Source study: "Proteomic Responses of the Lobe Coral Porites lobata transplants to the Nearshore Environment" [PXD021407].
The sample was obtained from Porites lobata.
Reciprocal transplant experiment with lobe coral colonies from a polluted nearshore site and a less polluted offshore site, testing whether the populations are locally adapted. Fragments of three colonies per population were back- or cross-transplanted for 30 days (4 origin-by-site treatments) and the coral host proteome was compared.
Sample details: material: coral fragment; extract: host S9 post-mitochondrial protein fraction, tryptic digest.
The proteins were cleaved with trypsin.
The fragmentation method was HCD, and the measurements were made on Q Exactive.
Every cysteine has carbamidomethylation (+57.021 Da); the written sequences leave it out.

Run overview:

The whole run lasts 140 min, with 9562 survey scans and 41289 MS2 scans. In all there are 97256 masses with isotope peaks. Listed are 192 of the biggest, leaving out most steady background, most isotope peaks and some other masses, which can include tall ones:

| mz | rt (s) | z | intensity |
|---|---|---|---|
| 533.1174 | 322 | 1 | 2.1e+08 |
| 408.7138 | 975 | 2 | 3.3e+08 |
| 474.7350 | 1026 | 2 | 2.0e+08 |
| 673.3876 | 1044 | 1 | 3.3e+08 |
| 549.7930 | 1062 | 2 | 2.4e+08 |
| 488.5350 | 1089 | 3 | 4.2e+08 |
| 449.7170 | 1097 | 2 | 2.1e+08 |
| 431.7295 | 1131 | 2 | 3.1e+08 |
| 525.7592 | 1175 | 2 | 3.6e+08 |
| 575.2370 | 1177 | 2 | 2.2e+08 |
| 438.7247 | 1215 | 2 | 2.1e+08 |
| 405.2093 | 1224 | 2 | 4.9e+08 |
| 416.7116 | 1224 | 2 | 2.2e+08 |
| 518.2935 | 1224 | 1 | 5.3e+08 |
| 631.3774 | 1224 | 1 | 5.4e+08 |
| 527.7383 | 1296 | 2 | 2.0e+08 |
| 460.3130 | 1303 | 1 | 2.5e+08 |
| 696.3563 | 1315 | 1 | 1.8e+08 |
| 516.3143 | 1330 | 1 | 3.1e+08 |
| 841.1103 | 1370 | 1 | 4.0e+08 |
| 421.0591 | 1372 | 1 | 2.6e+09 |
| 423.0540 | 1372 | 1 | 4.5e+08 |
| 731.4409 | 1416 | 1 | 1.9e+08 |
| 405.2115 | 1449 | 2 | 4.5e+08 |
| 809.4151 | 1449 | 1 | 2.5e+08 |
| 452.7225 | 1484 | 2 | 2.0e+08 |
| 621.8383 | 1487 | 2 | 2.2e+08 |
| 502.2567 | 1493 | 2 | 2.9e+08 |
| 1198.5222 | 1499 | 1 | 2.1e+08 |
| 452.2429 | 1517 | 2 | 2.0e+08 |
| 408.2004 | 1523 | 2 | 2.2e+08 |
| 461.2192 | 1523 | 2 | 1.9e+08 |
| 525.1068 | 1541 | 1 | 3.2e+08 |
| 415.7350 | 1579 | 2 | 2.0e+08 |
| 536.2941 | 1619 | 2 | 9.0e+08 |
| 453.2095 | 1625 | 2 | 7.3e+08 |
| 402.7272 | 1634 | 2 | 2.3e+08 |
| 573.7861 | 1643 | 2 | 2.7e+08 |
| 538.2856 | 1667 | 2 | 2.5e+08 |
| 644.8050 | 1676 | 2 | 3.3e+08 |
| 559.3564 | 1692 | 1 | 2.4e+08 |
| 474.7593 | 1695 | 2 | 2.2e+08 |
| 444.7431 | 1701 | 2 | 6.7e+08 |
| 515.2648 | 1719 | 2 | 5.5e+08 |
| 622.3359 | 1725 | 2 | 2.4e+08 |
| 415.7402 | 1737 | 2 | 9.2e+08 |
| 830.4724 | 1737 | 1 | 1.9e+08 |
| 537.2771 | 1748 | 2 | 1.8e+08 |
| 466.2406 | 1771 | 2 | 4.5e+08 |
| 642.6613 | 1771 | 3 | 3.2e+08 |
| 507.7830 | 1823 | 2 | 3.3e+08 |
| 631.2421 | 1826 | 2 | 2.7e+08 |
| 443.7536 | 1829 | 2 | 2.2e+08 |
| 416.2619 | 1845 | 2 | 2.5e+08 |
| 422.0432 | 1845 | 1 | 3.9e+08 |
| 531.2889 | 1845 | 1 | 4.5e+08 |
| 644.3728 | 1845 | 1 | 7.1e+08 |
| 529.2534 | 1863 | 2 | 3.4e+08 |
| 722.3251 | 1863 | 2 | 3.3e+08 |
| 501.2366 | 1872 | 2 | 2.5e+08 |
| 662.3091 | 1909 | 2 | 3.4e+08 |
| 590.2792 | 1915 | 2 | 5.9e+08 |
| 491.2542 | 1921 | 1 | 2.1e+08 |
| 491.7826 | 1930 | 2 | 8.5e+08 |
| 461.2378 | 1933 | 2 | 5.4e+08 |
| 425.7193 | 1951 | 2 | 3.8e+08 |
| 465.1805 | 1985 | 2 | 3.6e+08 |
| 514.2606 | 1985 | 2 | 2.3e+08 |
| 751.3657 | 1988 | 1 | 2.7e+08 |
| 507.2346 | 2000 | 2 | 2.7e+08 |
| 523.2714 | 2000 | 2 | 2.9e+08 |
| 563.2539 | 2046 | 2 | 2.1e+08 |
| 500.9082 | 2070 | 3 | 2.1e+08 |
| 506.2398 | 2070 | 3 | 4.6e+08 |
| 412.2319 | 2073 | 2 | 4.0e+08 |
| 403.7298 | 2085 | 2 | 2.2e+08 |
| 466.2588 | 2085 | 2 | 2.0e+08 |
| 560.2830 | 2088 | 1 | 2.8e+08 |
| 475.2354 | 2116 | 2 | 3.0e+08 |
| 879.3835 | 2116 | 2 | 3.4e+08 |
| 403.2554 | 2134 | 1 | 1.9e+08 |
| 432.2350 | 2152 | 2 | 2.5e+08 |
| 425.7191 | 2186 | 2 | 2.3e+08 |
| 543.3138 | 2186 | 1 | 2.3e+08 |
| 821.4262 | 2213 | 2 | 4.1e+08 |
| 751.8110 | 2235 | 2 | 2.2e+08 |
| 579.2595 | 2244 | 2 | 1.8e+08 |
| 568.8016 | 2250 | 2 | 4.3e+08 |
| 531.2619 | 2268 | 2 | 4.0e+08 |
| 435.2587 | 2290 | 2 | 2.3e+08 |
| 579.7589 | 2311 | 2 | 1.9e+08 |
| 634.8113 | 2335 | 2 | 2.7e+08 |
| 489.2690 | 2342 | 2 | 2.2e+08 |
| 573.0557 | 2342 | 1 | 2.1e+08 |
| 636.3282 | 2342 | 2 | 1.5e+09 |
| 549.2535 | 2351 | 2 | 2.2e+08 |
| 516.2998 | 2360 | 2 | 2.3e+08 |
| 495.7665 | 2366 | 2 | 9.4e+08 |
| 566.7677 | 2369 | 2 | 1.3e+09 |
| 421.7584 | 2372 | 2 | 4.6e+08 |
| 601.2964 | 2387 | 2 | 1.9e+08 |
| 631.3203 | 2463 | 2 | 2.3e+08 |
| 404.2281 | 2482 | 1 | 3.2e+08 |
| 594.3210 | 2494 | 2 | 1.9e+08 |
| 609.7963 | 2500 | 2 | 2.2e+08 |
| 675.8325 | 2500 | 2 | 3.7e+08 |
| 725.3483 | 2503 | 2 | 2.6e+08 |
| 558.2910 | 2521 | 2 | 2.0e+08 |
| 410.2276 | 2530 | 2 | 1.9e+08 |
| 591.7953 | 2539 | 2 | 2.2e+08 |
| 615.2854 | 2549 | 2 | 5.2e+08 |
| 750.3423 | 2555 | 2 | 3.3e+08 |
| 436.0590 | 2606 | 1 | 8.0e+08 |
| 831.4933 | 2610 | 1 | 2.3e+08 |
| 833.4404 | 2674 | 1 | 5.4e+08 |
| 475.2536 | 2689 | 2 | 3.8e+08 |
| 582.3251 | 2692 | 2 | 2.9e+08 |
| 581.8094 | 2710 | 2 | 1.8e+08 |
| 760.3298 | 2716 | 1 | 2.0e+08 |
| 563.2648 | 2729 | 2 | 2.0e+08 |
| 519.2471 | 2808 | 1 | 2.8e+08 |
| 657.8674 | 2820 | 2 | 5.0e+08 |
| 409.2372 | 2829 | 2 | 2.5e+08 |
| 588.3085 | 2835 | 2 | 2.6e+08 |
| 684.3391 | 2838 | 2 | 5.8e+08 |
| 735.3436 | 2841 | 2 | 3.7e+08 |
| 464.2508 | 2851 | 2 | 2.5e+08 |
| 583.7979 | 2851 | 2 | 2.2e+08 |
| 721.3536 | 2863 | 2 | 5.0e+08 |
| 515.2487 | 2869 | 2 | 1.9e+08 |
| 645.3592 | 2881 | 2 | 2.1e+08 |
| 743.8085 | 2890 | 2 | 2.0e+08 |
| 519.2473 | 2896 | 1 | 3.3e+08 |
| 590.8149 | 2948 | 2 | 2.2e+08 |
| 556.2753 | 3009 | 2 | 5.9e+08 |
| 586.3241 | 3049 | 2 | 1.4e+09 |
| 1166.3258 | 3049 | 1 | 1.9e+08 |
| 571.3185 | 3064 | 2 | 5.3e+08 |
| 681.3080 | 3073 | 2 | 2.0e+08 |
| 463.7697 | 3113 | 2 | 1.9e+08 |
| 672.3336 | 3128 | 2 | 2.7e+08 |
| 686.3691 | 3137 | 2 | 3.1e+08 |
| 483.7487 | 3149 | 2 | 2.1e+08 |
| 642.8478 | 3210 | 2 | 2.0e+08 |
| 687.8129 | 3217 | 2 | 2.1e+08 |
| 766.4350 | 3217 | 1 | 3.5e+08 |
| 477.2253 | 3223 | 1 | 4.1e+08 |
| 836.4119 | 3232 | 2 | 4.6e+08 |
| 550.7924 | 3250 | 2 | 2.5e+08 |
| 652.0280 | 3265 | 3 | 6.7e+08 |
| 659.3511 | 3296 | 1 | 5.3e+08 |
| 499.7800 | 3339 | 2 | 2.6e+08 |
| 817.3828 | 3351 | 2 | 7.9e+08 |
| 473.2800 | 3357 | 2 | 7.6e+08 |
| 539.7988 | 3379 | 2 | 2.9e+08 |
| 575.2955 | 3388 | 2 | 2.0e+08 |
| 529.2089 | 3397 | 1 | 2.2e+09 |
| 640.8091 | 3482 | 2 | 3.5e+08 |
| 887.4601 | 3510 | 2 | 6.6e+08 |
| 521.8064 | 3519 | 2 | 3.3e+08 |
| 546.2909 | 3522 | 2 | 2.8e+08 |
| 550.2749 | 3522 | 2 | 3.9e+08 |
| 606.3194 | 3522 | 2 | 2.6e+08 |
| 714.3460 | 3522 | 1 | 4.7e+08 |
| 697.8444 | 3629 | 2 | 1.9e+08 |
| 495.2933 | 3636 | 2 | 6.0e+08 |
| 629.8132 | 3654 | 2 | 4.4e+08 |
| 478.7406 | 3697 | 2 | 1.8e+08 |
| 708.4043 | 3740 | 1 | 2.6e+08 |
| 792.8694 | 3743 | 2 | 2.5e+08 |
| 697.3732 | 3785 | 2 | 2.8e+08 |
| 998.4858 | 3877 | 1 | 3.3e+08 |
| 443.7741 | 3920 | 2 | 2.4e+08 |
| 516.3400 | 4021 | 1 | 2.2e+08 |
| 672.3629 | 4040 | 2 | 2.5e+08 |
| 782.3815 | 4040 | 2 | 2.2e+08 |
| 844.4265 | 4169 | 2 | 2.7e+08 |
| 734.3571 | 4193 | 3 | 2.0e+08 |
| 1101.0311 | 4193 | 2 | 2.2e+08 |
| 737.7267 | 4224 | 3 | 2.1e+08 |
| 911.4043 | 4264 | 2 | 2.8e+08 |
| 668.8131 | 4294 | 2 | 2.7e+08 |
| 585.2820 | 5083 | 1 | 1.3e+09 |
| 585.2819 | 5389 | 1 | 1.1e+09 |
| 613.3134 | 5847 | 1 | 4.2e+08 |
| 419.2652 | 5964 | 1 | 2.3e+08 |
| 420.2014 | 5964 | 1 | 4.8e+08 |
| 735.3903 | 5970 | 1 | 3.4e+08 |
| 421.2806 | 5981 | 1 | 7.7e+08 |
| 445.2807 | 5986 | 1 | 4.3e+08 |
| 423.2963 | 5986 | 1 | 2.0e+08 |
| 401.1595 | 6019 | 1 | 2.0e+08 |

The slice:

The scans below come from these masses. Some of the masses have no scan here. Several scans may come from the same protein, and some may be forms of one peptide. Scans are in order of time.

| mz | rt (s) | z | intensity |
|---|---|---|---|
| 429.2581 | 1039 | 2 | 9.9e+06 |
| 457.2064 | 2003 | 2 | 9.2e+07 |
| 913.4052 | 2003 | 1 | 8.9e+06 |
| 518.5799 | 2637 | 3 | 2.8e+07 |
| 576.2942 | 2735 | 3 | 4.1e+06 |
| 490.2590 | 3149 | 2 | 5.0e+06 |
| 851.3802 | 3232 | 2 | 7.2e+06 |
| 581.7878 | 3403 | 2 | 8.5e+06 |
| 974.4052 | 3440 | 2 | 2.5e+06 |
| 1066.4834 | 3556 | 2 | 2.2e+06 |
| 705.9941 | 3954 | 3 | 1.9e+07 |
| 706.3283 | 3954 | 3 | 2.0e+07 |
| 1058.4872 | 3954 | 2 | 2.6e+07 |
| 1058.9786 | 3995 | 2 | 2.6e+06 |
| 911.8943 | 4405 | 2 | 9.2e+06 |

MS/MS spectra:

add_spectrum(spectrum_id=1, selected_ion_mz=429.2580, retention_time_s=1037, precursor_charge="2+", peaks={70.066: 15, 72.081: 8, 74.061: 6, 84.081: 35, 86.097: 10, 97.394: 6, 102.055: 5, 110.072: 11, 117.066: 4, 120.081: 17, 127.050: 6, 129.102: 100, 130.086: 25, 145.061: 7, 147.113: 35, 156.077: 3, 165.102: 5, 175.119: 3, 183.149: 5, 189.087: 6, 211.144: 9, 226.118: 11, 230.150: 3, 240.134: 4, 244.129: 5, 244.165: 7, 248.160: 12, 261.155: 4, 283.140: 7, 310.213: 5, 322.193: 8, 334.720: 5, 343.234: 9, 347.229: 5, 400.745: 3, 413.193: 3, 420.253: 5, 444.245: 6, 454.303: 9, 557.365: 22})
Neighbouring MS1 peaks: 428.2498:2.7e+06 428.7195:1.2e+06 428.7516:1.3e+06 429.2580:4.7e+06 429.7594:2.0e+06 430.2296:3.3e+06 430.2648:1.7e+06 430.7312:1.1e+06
Proposed sequence: GDKPLVTK - secure, 99%
Explained peaks: 129.102 y1-H2O, 147.113 y1, 84.081 imm(K-NH3), 130.086 y1-NH3, 557.365 y5, 70.066 imm(P), 248.160 y2, 86.097 imm(L/I), 343.234 y6 2+, 72.081 imm(V), 145.061 a2, 283.140 b3-H2O, 74.061 imm(T), 347.229 y3, 310.213 internal-PLV, 420.253 p-H2O 2+, 334.720 y6-NH3 2+, 230.150 y2-H2O, 400.745 y7 2+

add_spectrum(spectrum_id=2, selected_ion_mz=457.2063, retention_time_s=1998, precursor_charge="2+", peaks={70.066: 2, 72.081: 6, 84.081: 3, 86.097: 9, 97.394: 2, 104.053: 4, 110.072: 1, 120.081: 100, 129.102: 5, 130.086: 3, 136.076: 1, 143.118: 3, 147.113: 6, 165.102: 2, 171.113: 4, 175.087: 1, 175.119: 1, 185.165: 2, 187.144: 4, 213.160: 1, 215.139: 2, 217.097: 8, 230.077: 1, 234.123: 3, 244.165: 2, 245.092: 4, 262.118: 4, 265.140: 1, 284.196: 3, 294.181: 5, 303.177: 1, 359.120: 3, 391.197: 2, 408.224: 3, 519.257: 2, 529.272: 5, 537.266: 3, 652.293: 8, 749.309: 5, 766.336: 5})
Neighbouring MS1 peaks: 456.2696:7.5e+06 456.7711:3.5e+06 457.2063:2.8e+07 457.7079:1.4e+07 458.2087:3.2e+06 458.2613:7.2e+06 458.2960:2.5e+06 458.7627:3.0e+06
Proposed sequence: FNDENFK - secure, 99%
Explained peaks: 120.081 imm(F), 652.293 y5, 147.113 y1, 766.336 y6, 749.309 y6-NH3, 294.181 y2, 129.102 y1-H2O, 245.092 b2-NH3, 262.118 b2, 537.266 y4, 84.081 imm(K-NH3), 408.224 y3, 234.123 a2, 359.120 internal-NDE, 130.086 y1-NH3, 519.257 y4-H2O, 391.197 y3-NH3, 230.077 internal-ND

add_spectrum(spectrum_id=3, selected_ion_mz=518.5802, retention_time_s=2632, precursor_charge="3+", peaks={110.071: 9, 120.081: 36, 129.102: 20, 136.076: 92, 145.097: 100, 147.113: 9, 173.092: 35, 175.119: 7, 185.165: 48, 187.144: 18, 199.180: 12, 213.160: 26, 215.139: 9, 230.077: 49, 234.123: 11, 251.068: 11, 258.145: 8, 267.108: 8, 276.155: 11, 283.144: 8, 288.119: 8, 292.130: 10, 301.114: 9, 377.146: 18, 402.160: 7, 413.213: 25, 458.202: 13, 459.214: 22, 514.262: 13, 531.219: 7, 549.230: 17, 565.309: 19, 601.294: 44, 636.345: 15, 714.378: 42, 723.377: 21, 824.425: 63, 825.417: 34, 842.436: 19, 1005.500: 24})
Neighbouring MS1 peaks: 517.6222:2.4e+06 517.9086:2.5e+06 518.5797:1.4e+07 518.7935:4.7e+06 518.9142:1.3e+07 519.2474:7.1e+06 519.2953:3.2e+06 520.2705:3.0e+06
Proposed sequence: TADNFYQLSTHEK - secure, 99%
Explained peaks: 145.097 a2, 136.076 imm(Y), 824.425 y7-H2O, 230.077 internal-DN, 601.294 y5, 714.378 y6, 120.081 imm(F), 173.092 b2, 825.417 y7-NH3, 413.213 y3, 1005.500 y8, 129.102 y1-H2O, 842.436 y7, 377.146 internal-DNF, 549.230 b5, 514.262 y4, 276.155 y2, 292.130 internal-YQ, 147.113 y1, 301.114 internal-ADN, 110.071 imm(H), 258.145 y2-H2O, 267.108 internal-HE, 288.119 b3, 531.219 b5-H2O, 402.160 b4

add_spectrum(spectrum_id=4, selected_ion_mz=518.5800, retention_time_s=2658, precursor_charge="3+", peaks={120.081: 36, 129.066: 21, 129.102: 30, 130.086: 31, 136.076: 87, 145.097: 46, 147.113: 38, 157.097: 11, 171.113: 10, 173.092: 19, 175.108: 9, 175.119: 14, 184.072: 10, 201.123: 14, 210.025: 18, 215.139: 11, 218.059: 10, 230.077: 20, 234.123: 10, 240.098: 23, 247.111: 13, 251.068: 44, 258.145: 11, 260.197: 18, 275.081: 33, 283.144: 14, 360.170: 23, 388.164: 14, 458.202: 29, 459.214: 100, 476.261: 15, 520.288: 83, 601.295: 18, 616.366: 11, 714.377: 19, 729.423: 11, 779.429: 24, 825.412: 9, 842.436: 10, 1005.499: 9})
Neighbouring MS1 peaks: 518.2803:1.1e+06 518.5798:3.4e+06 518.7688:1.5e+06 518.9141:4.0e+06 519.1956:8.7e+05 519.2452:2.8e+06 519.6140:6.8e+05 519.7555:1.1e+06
The same precursor as scan 3 and at about the same time. Recurring here: that scan's b2, y1, y5, y6, y7 and y8.
Proposed sequence: TADNFYQLSTHEK - secure, 99%
Explained peaks: 136.076 imm(Y), 145.097 a2, 147.113 y1, 120.081 imm(F), 130.086 y1-NH3, 129.102 y1-H2O, 714.377 y6, 173.092 b2, 601.295 y5, 258.145 y2-H2O, 842.436 y7, 1005.499 y8, 825.412 y7-NH3

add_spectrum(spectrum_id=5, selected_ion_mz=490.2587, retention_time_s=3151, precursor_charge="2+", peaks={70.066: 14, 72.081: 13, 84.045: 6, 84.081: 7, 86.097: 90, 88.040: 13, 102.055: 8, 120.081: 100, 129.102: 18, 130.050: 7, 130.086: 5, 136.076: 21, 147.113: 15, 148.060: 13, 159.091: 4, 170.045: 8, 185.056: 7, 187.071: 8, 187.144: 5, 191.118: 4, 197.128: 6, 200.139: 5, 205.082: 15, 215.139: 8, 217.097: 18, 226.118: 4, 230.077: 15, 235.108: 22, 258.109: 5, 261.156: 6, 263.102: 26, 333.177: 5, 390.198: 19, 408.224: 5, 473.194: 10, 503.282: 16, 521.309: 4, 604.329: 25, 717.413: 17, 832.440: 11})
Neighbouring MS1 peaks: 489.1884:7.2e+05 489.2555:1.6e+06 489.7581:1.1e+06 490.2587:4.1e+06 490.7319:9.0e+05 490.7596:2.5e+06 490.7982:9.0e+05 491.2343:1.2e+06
Proposed sequence: FDITIGGEK - secure, 99%
Explained peaks: 120.081 imm(F), 86.097 imm(L/I), 263.102 b2, 604.329 y6, 235.108 a2, 390.198 y4, 129.102 y1-H2O, 717.413 y7, 503.282 y5, 147.113 y1, 88.040 imm(D), 832.440 y8, 102.055 imm(E), 215.139 internal-IT, 187.071 internal-GE, 84.081 imm(K-NH3), 84.045 imm(E-H2O), 197.128 internal-IT-H2O, 187.144 internal-IT-CO, 333.177 y3, 130.086 y1-NH3

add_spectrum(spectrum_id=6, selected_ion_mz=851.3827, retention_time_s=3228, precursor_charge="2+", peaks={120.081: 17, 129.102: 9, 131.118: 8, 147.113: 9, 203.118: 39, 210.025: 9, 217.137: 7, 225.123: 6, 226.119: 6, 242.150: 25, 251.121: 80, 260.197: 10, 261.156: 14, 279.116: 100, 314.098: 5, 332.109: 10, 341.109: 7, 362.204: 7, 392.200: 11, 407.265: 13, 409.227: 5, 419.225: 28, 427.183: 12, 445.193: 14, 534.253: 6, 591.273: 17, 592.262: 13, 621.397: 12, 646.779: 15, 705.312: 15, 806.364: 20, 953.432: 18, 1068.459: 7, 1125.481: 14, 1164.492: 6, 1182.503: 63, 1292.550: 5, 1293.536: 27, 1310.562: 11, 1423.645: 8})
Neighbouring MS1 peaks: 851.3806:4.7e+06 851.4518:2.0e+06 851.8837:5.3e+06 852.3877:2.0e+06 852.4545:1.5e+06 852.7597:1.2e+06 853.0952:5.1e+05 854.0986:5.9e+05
Proposed sequence: FMIQGGDFTNGDGTGGK - secure, 99%
Explained peaks: 279.116 b2, 251.121 a2, 1182.503 y13, 419.225 y5, 1293.536 y14-NH3, 242.150 internal-IQ, 806.364 y9, 953.432 y10, 120.081 imm(F), 591.273 y7, 705.312 y8, 646.779 y14-H2O 2+, 1125.481 y12, 261.156 y3, 1310.562 y14, 392.200 b3, 129.102 y1-H2O, 147.113 y1, 1423.645 y15, 1068.459 y11, 362.204 y4, 1164.492 y13-H2O, 534.253 y6, 1292.550 y14-H2O

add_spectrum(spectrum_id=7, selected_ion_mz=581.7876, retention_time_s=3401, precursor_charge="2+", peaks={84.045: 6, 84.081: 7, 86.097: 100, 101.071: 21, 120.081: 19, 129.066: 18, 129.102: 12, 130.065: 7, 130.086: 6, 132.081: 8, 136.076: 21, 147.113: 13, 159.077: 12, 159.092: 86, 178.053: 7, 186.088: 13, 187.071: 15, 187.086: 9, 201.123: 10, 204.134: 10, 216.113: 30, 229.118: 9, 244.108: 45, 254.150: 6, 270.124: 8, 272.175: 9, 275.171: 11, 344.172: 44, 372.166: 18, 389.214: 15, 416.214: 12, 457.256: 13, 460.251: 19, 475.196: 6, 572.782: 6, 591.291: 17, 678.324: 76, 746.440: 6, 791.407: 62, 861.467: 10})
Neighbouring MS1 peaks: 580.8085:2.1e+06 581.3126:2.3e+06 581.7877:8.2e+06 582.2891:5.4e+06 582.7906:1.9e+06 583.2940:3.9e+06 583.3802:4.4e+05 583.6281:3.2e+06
Proposed sequence: GAGWLSMANAGK - secure, 99%
Explained peaks: 86.097 imm(L/I), 159.092 imm(W), 678.324 y7, 791.407 y8, 244.108 internal-GW, 344.172 a4, 216.113 internal-GW-CO, 101.071 a2, 460.251 y5, 372.166 b4, 129.066 b2, 591.291 y6, 389.214 y4, 186.088 b3, 147.113 y1, 129.102 y1-H2O, 275.171 y3, 201.123 internal-LS, 204.134 y2, 84.081 imm(K-NH3), 572.782 p-H2O 2+, 130.086 y1-NH3

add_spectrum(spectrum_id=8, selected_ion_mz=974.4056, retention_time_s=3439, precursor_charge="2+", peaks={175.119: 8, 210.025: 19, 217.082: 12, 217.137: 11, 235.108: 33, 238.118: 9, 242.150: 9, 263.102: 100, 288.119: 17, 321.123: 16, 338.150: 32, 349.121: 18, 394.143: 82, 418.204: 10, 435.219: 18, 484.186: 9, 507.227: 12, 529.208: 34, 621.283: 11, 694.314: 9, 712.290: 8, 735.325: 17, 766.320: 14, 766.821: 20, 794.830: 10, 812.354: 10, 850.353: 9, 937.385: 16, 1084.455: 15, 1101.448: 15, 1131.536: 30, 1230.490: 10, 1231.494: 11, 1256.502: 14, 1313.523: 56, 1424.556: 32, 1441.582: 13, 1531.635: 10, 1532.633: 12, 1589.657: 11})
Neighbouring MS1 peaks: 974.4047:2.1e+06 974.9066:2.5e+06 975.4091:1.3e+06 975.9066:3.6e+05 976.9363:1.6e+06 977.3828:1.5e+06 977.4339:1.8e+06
Proposed sequence: DFMIQGGDFSDNGEGSGSK - secure, 99%
Explained peaks: 263.102 b2, 394.143 b3, 1313.523 y14, 235.108 a2, 1424.556 y15-NH3, 435.219 y5, 735.325 y8, 937.385 y10, 1084.455 y11, 1256.502 y13, 1441.582 y15, 507.227 b4, 621.283 y7, 242.150 internal-IQ, 850.353 y9, 712.290 y15-H2O 2+

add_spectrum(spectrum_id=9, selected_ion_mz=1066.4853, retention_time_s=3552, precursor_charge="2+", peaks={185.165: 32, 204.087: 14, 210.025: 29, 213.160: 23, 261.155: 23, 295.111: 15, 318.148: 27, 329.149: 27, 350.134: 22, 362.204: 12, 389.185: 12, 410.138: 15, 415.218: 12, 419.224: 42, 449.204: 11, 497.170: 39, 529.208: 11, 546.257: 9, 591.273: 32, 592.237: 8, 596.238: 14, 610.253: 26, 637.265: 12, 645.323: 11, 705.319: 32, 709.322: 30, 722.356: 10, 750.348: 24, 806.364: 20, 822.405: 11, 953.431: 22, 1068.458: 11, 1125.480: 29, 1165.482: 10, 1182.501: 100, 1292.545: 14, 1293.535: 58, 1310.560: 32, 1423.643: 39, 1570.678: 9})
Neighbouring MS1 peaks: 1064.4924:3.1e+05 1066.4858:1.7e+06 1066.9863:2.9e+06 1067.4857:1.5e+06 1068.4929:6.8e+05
Against scan 6, the neutral mass is about 430.21 Da heavier. Shared peaks include that scan's y8, y9, y10, y11, y12, y13, y14 and y15. Moved by the same mass: scan 6's b2 to 709.322 (b6 here), b3 to 822.405 (b7 here).
Proposed sequence: VISDFM(ox)IQGGDFTNGDGTGGK - secure, 99%
Explained peaks: 1182.501 y13, 1293.535 y14-NH3, 419.224 y5, 1423.643 y15, 497.170 internal-SDFM(ox), 185.165 a2, 1310.560 y14, 705.319 y8, 591.273 y7, 709.322 b6, 1125.480 y12, 261.155 y3, 213.160 b2, 953.431 y10, 350.134 internal-SDF, 806.364 y9, 410.138 internal-DFM(ox), 295.111 internal-FM(ox), 1292.545 y14-H2O, 362.204 y4, 389.185 internal-M(ox)IQ, 415.218 b4, 1068.458 y11, 822.405 b7, 645.323 b6-CH4SO, 1165.482 y13-NH3, 1570.678 y16

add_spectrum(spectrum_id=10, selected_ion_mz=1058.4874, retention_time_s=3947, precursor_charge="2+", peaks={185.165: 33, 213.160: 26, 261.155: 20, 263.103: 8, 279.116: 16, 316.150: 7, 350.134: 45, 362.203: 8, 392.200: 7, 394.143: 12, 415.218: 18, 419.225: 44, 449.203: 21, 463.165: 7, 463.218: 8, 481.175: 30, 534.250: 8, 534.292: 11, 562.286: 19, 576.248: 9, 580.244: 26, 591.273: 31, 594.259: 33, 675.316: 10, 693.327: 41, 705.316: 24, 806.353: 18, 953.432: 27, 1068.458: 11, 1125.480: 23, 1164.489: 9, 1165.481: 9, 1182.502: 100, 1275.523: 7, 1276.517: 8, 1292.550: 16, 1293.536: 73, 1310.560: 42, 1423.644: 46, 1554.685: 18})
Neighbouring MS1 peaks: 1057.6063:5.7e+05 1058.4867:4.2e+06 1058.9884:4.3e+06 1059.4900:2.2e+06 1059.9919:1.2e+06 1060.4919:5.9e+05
Compared with scan 9, the neutral mass is about 16.00 Da lighter. Shared peaks include that scan's y7, y8, y10, y11, y12, y13, y14 and y15. Moved by the same mass: scan 9's b6 to 693.327, y16 to 1554.685.
Proposed sequence: VISDFMIQGGDFTNGDGTGGK - secure, 99%
Explained peaks: 1182.502 y13, 1293.536 y14-NH3, 1423.644 y15, 350.134 internal-SDF, 419.225 y5, 1310.560 y14, 693.327 b6, 185.165 a2, 591.273 y7, 481.175 internal-SDFM, 953.432 y10, 213.160 b2, 705.316 y8, 1125.480 y12, 261.155 y3, 562.286 b5, 1554.685 y16, 415.218 b4, 1292.550 y14-H2O, 279.116 internal-FM, 394.143 internal-DFM, 1068.458 y11, 534.292 a5, 675.316 b6-H2O, 1165.481 y13-NH3, 1164.489 y13-H2O, 263.103 internal-DF, 362.203 y4, 534.250 y6, 463.218 internal-ISDF, 392.200 internal-FMI, 316.150 internal-ISD

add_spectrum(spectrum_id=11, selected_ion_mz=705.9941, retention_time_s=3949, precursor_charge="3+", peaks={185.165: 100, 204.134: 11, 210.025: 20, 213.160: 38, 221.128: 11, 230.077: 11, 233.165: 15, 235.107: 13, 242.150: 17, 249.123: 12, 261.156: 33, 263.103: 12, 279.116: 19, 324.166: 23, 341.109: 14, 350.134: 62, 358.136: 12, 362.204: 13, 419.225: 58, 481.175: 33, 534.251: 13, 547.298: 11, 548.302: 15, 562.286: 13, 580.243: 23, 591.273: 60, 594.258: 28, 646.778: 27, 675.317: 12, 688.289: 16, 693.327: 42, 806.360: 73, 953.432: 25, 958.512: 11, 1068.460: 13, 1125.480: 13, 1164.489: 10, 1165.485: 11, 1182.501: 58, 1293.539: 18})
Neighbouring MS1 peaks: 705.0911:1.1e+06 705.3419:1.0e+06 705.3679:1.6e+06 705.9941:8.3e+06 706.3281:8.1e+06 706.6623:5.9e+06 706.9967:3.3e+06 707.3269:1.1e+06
The same neutral mass as scan 10, at another charge and at about the same time. The peaks in common include that scan's y4, y5, y6, y7, y10, y11, y12 and y13.
Proposed sequence: VISDFMIQGGDFTNGDGTGGK - secure, 99%
Explained peaks: 185.165 a2, 806.360 y9, 350.134 internal-SDF, 591.273 y7, 419.225 y5, 1182.501 y13, 693.327 b6, 213.160 b2, 261.156 y3, 481.175 internal-SDFM, 646.778 y14-H2O 2+, 953.432 y10, 279.116 internal-FM, 1293.539 y14-NH3, 242.150 internal-IQ, 688.289 y8-NH3, 362.204 y4, 1125.480 y12, 534.251 y6, 562.286 b5, 1068.460 y11, 235.107 internal-DF-CO, 249.123 internal-FT, 358.136 internal-QGGD, 263.103 internal-DF, 675.317 b6-H2O, 221.128 internal-FT-CO, 230.077 internal-GGD, 1165.485 y13-NH3, 204.134 y2, 1164.489 y13-H2O

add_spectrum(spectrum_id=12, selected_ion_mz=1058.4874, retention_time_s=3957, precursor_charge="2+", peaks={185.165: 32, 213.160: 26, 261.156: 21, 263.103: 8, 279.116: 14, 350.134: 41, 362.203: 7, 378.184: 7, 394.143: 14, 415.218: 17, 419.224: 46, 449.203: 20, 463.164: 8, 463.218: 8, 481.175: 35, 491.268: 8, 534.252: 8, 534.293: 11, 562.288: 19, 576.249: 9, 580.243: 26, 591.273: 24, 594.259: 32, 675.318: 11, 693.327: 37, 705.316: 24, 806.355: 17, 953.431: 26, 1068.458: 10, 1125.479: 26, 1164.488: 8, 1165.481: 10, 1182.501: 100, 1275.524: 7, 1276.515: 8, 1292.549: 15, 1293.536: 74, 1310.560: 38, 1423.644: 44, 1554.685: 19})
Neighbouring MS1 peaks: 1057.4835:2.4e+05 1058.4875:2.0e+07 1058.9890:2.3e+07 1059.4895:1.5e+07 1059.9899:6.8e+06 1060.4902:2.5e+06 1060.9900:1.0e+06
Same precursor as scan 10 and at about the same time. Recurring here: that scan's y8, y10, y11, y12, y13, y14, y15 and y16.
Proposed sequence: VISDFMIQGGDFTNGDGTGGK - secure, 99%
Explained peaks: 1182.501 y13, 1293.536 y14-NH3, 419.224 y5, 1423.644 y15, 350.134 internal-SDF, 1310.560 y14, 693.327 b6, 481.175 internal-SDFM, 185.165 a2, 953.431 y10, 1125.479 y12, 213.160 b2, 591.273 y7, 705.316 y8, 261.156 y3, 1554.685 y16, 562.288 b5, 415.218 b4, 1292.549 y14-H2O, 394.143 internal-DFM, 279.116 internal-FM, 534.293 a5, 675.318 b6-H2O, 1165.481 y13-NH3, 1068.458 y11, 534.252 y6, 263.103 internal-DF, 1164.488 y13-H2O, 463.218 internal-ISDF, 362.203 y4

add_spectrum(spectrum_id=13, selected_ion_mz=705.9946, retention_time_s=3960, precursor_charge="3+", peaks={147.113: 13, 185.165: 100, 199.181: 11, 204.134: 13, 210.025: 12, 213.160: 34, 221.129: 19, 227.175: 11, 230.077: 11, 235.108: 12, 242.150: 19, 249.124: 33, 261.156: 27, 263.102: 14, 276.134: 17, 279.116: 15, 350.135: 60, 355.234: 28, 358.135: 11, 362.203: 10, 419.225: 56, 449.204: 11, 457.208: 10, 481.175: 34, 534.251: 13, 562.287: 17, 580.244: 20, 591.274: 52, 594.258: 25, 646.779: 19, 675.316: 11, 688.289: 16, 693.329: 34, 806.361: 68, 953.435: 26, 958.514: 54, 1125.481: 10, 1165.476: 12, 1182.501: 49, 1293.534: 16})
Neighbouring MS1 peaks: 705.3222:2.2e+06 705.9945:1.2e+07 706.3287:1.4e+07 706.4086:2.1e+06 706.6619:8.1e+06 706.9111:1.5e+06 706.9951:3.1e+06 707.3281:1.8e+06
The same precursor as scan 11 and at about the same time. Recurring here: that scan's y4, y5, y6, y7, y9, y10, y12 and y13.
Proposed sequence: VISDFMIQGGDFTNGDGTGGK - secure, 99%
Explained peaks: 185.165 a2, 806.361 y9, 350.135 internal-SDF, 419.225 y5, 591.274 y7, 1182.501 y13, 213.160 b2, 481.175 internal-SDFM, 693.329 b6, 249.124 internal-FT, 261.156 y3, 953.435 y10, 646.779 y14-H2O 2+, 242.150 internal-IQ, 221.129 internal-FT-CO, 562.287 b5, 1293.534 y14-NH3, 688.289 y8-NH3, 279.116 internal-FM, 263.102 internal-DF, 534.251 y6, 147.113 y1, 204.134 y2, 235.108 internal-DF-CO, 1165.476 y13-NH3, 358.135 internal-QGGD, 675.316 b6-H2O, 230.077 internal-GGD, 1125.481 y12, 362.203 y4

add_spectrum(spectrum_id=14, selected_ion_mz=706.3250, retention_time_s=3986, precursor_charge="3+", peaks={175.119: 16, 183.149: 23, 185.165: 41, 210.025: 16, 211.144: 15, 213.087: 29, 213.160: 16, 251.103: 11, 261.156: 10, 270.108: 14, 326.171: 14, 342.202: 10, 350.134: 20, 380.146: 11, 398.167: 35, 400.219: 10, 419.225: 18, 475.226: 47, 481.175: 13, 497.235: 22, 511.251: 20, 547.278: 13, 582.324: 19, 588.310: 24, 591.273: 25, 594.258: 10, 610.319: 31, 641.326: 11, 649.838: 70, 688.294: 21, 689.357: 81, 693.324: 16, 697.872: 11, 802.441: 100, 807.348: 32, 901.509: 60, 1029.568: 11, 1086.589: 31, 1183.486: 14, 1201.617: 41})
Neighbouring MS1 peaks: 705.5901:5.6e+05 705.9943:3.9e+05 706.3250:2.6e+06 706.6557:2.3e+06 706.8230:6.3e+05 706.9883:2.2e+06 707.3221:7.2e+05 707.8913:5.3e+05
Compared with scan 13, this peptide measures about 0.99 Da heavier. Recurring here: that scan's b2, b6, y3, y5 and y7. Shifted by that mass: that scan's y9 to 807.348, y13 to 1183.486.
Proposed sequence: VISDFMIQGGDFTN(deam)GDGTGGK - probable, 85%
Explained peaks: 185.165 a2, 807.348 y9, 591.273 y7, 688.294 y8-H2O, 419.225 y5, 693.324 b6, 213.160 b2, 1183.486 y13, 261.156 y3

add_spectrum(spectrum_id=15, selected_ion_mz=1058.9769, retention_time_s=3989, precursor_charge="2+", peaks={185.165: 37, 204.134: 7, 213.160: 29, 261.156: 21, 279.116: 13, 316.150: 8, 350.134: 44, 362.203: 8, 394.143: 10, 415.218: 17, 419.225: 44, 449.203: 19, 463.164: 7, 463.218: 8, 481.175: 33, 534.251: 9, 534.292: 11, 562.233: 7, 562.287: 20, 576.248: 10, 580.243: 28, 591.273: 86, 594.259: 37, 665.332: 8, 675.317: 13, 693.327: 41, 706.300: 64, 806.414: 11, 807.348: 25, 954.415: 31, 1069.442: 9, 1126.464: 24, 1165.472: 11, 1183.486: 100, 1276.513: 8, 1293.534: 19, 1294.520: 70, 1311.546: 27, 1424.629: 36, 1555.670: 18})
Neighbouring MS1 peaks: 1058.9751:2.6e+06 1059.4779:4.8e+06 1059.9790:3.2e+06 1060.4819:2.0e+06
The same neutral mass as scan 14, in a different charge state and at about the same time. Shared peaks include that scan's b2, b6, y3, y5, y7, y9 and y13.
Proposed sequence: VISDFMIQGGDFTN(deam)GDGTGGK - secure, 99%
Explained peaks: 1183.486 y13, 591.273 y7, 1294.520 y14-NH3, 706.300 y8, 350.134 internal-SDF, 419.225 y5, 693.327 b6, 185.165 a2, 1424.629 y15, 481.175 internal-SDFM, 954.415 y10, 213.160 b2, 1311.546 y14, 807.348 y9, 1126.464 y12, 261.156 y3, 562.287 b5, 1293.534 y14-H2O, 1555.670 y16, 415.218 b4, 675.317 b6-H2O, 279.116 internal-FM, 1165.472 y13-H2O, 806.414 b7, 534.292 a5, 394.143 internal-DFM, 1069.442 y11, 534.251 y6, 665.332 a6, 463.218 internal-ISDF, 362.203 y4, 316.150 internal-ISD, 204.134 y2

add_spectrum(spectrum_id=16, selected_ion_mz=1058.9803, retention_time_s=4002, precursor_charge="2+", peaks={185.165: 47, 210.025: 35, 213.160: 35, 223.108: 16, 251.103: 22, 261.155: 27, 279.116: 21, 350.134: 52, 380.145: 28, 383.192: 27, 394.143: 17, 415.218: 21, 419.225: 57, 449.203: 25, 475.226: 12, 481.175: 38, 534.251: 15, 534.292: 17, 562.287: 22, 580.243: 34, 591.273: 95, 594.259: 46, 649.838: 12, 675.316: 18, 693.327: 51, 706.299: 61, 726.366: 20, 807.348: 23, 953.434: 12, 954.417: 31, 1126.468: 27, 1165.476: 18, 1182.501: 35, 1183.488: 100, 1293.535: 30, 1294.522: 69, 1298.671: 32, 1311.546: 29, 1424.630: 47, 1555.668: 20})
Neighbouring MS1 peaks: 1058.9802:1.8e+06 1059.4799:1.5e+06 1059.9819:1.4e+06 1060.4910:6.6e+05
The same precursor as scan 15 and at about the same time. The peaks in common include that scan's y8, y9, y10, y12, y13, y14, y15 and y16.
Proposed sequence: VISDFMIQGGDFTN(deam)GDGTGGK - secure, 99%
Explained peaks: 1183.488 y13, 591.273 y7, 1294.522 y14-NH3, 706.299 y8, 419.225 y5, 350.134 internal-SDF, 693.327 b6, 1424.630 y15, 185.165 a2, 481.175 internal-SDFM, 213.160 b2, 954.417 y10, 1293.535 y14-H2O, 1311.546 y14, 1126.468 y12, 261.155 y3, 807.348 y9, 562.287 b5, 279.116 internal-FM, 415.218 b4, 1555.668 y16, 675.316 b6-H2O, 1165.476 y13-H2O, 394.143 internal-DFM, 534.292 a5, 534.251 y6

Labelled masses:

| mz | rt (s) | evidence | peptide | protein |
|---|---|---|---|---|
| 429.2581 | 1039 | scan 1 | GDKPLVTK | peptidylprolyl isomerase (A0ABN8S6R6) |
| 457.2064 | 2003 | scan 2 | FNDENFK | peptidylprolyl isomerase (A0ABN8S6R6) |
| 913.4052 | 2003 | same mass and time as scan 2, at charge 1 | FNDENFK | peptidylprolyl isomerase (A0ABN8S6R6) |
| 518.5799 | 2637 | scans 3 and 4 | TADNFYQLSTHEK | peptidylprolyl isomerase (A0ABN8S6R6) |
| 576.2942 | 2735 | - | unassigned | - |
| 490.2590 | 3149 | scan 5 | FDITIGGEK | peptidylprolyl isomerase (A0ABN8S6R6) |
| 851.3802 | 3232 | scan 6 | FMIQGGDFTNGDGTGGK | peptidylprolyl isomerase (A0ABN8S6R6) |
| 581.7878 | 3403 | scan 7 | GAGWLSMANAGK | peptidylprolyl isomerase (A0ABN8S6R6) |
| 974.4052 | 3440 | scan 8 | DFMIQGGDFSDNGEGSGSK | a variant or close relative of peptidylprolyl isomerase (A0ABN8S6R6) |
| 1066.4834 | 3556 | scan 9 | VISDFM(ox)IQGGDFTNGDGTGGK | peptidylprolyl isomerase (A0ABN8S6R6) |
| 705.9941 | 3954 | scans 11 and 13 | VISDFMIQGGDFTNGDGTGGK | peptidylprolyl isomerase (A0ABN8S6R6) |
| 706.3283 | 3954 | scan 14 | VISDFMIQGGDFTN(deam)GDGTGGK | peptidylprolyl isomerase (A0ABN8S6R6) |
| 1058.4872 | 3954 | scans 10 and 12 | VISDFMIQGGDFTNGDGTGGK | peptidylprolyl isomerase (A0ABN8S6R6) |
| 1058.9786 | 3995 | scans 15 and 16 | VISDFMIQGGDFTN(deam)GDGTGGK | peptidylprolyl isomerase (A0ABN8S6R6) |
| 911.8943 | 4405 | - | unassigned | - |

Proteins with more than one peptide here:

- Scans 1, 2, 3, 4, 5, 6, 7, 8, 9, 10, 11, 12, 13, 14, 15 and 16: 8 peptides of peptidylprolyl isomerase (PLOB_00037166, A0ABN8S6R6) or of its close relatives.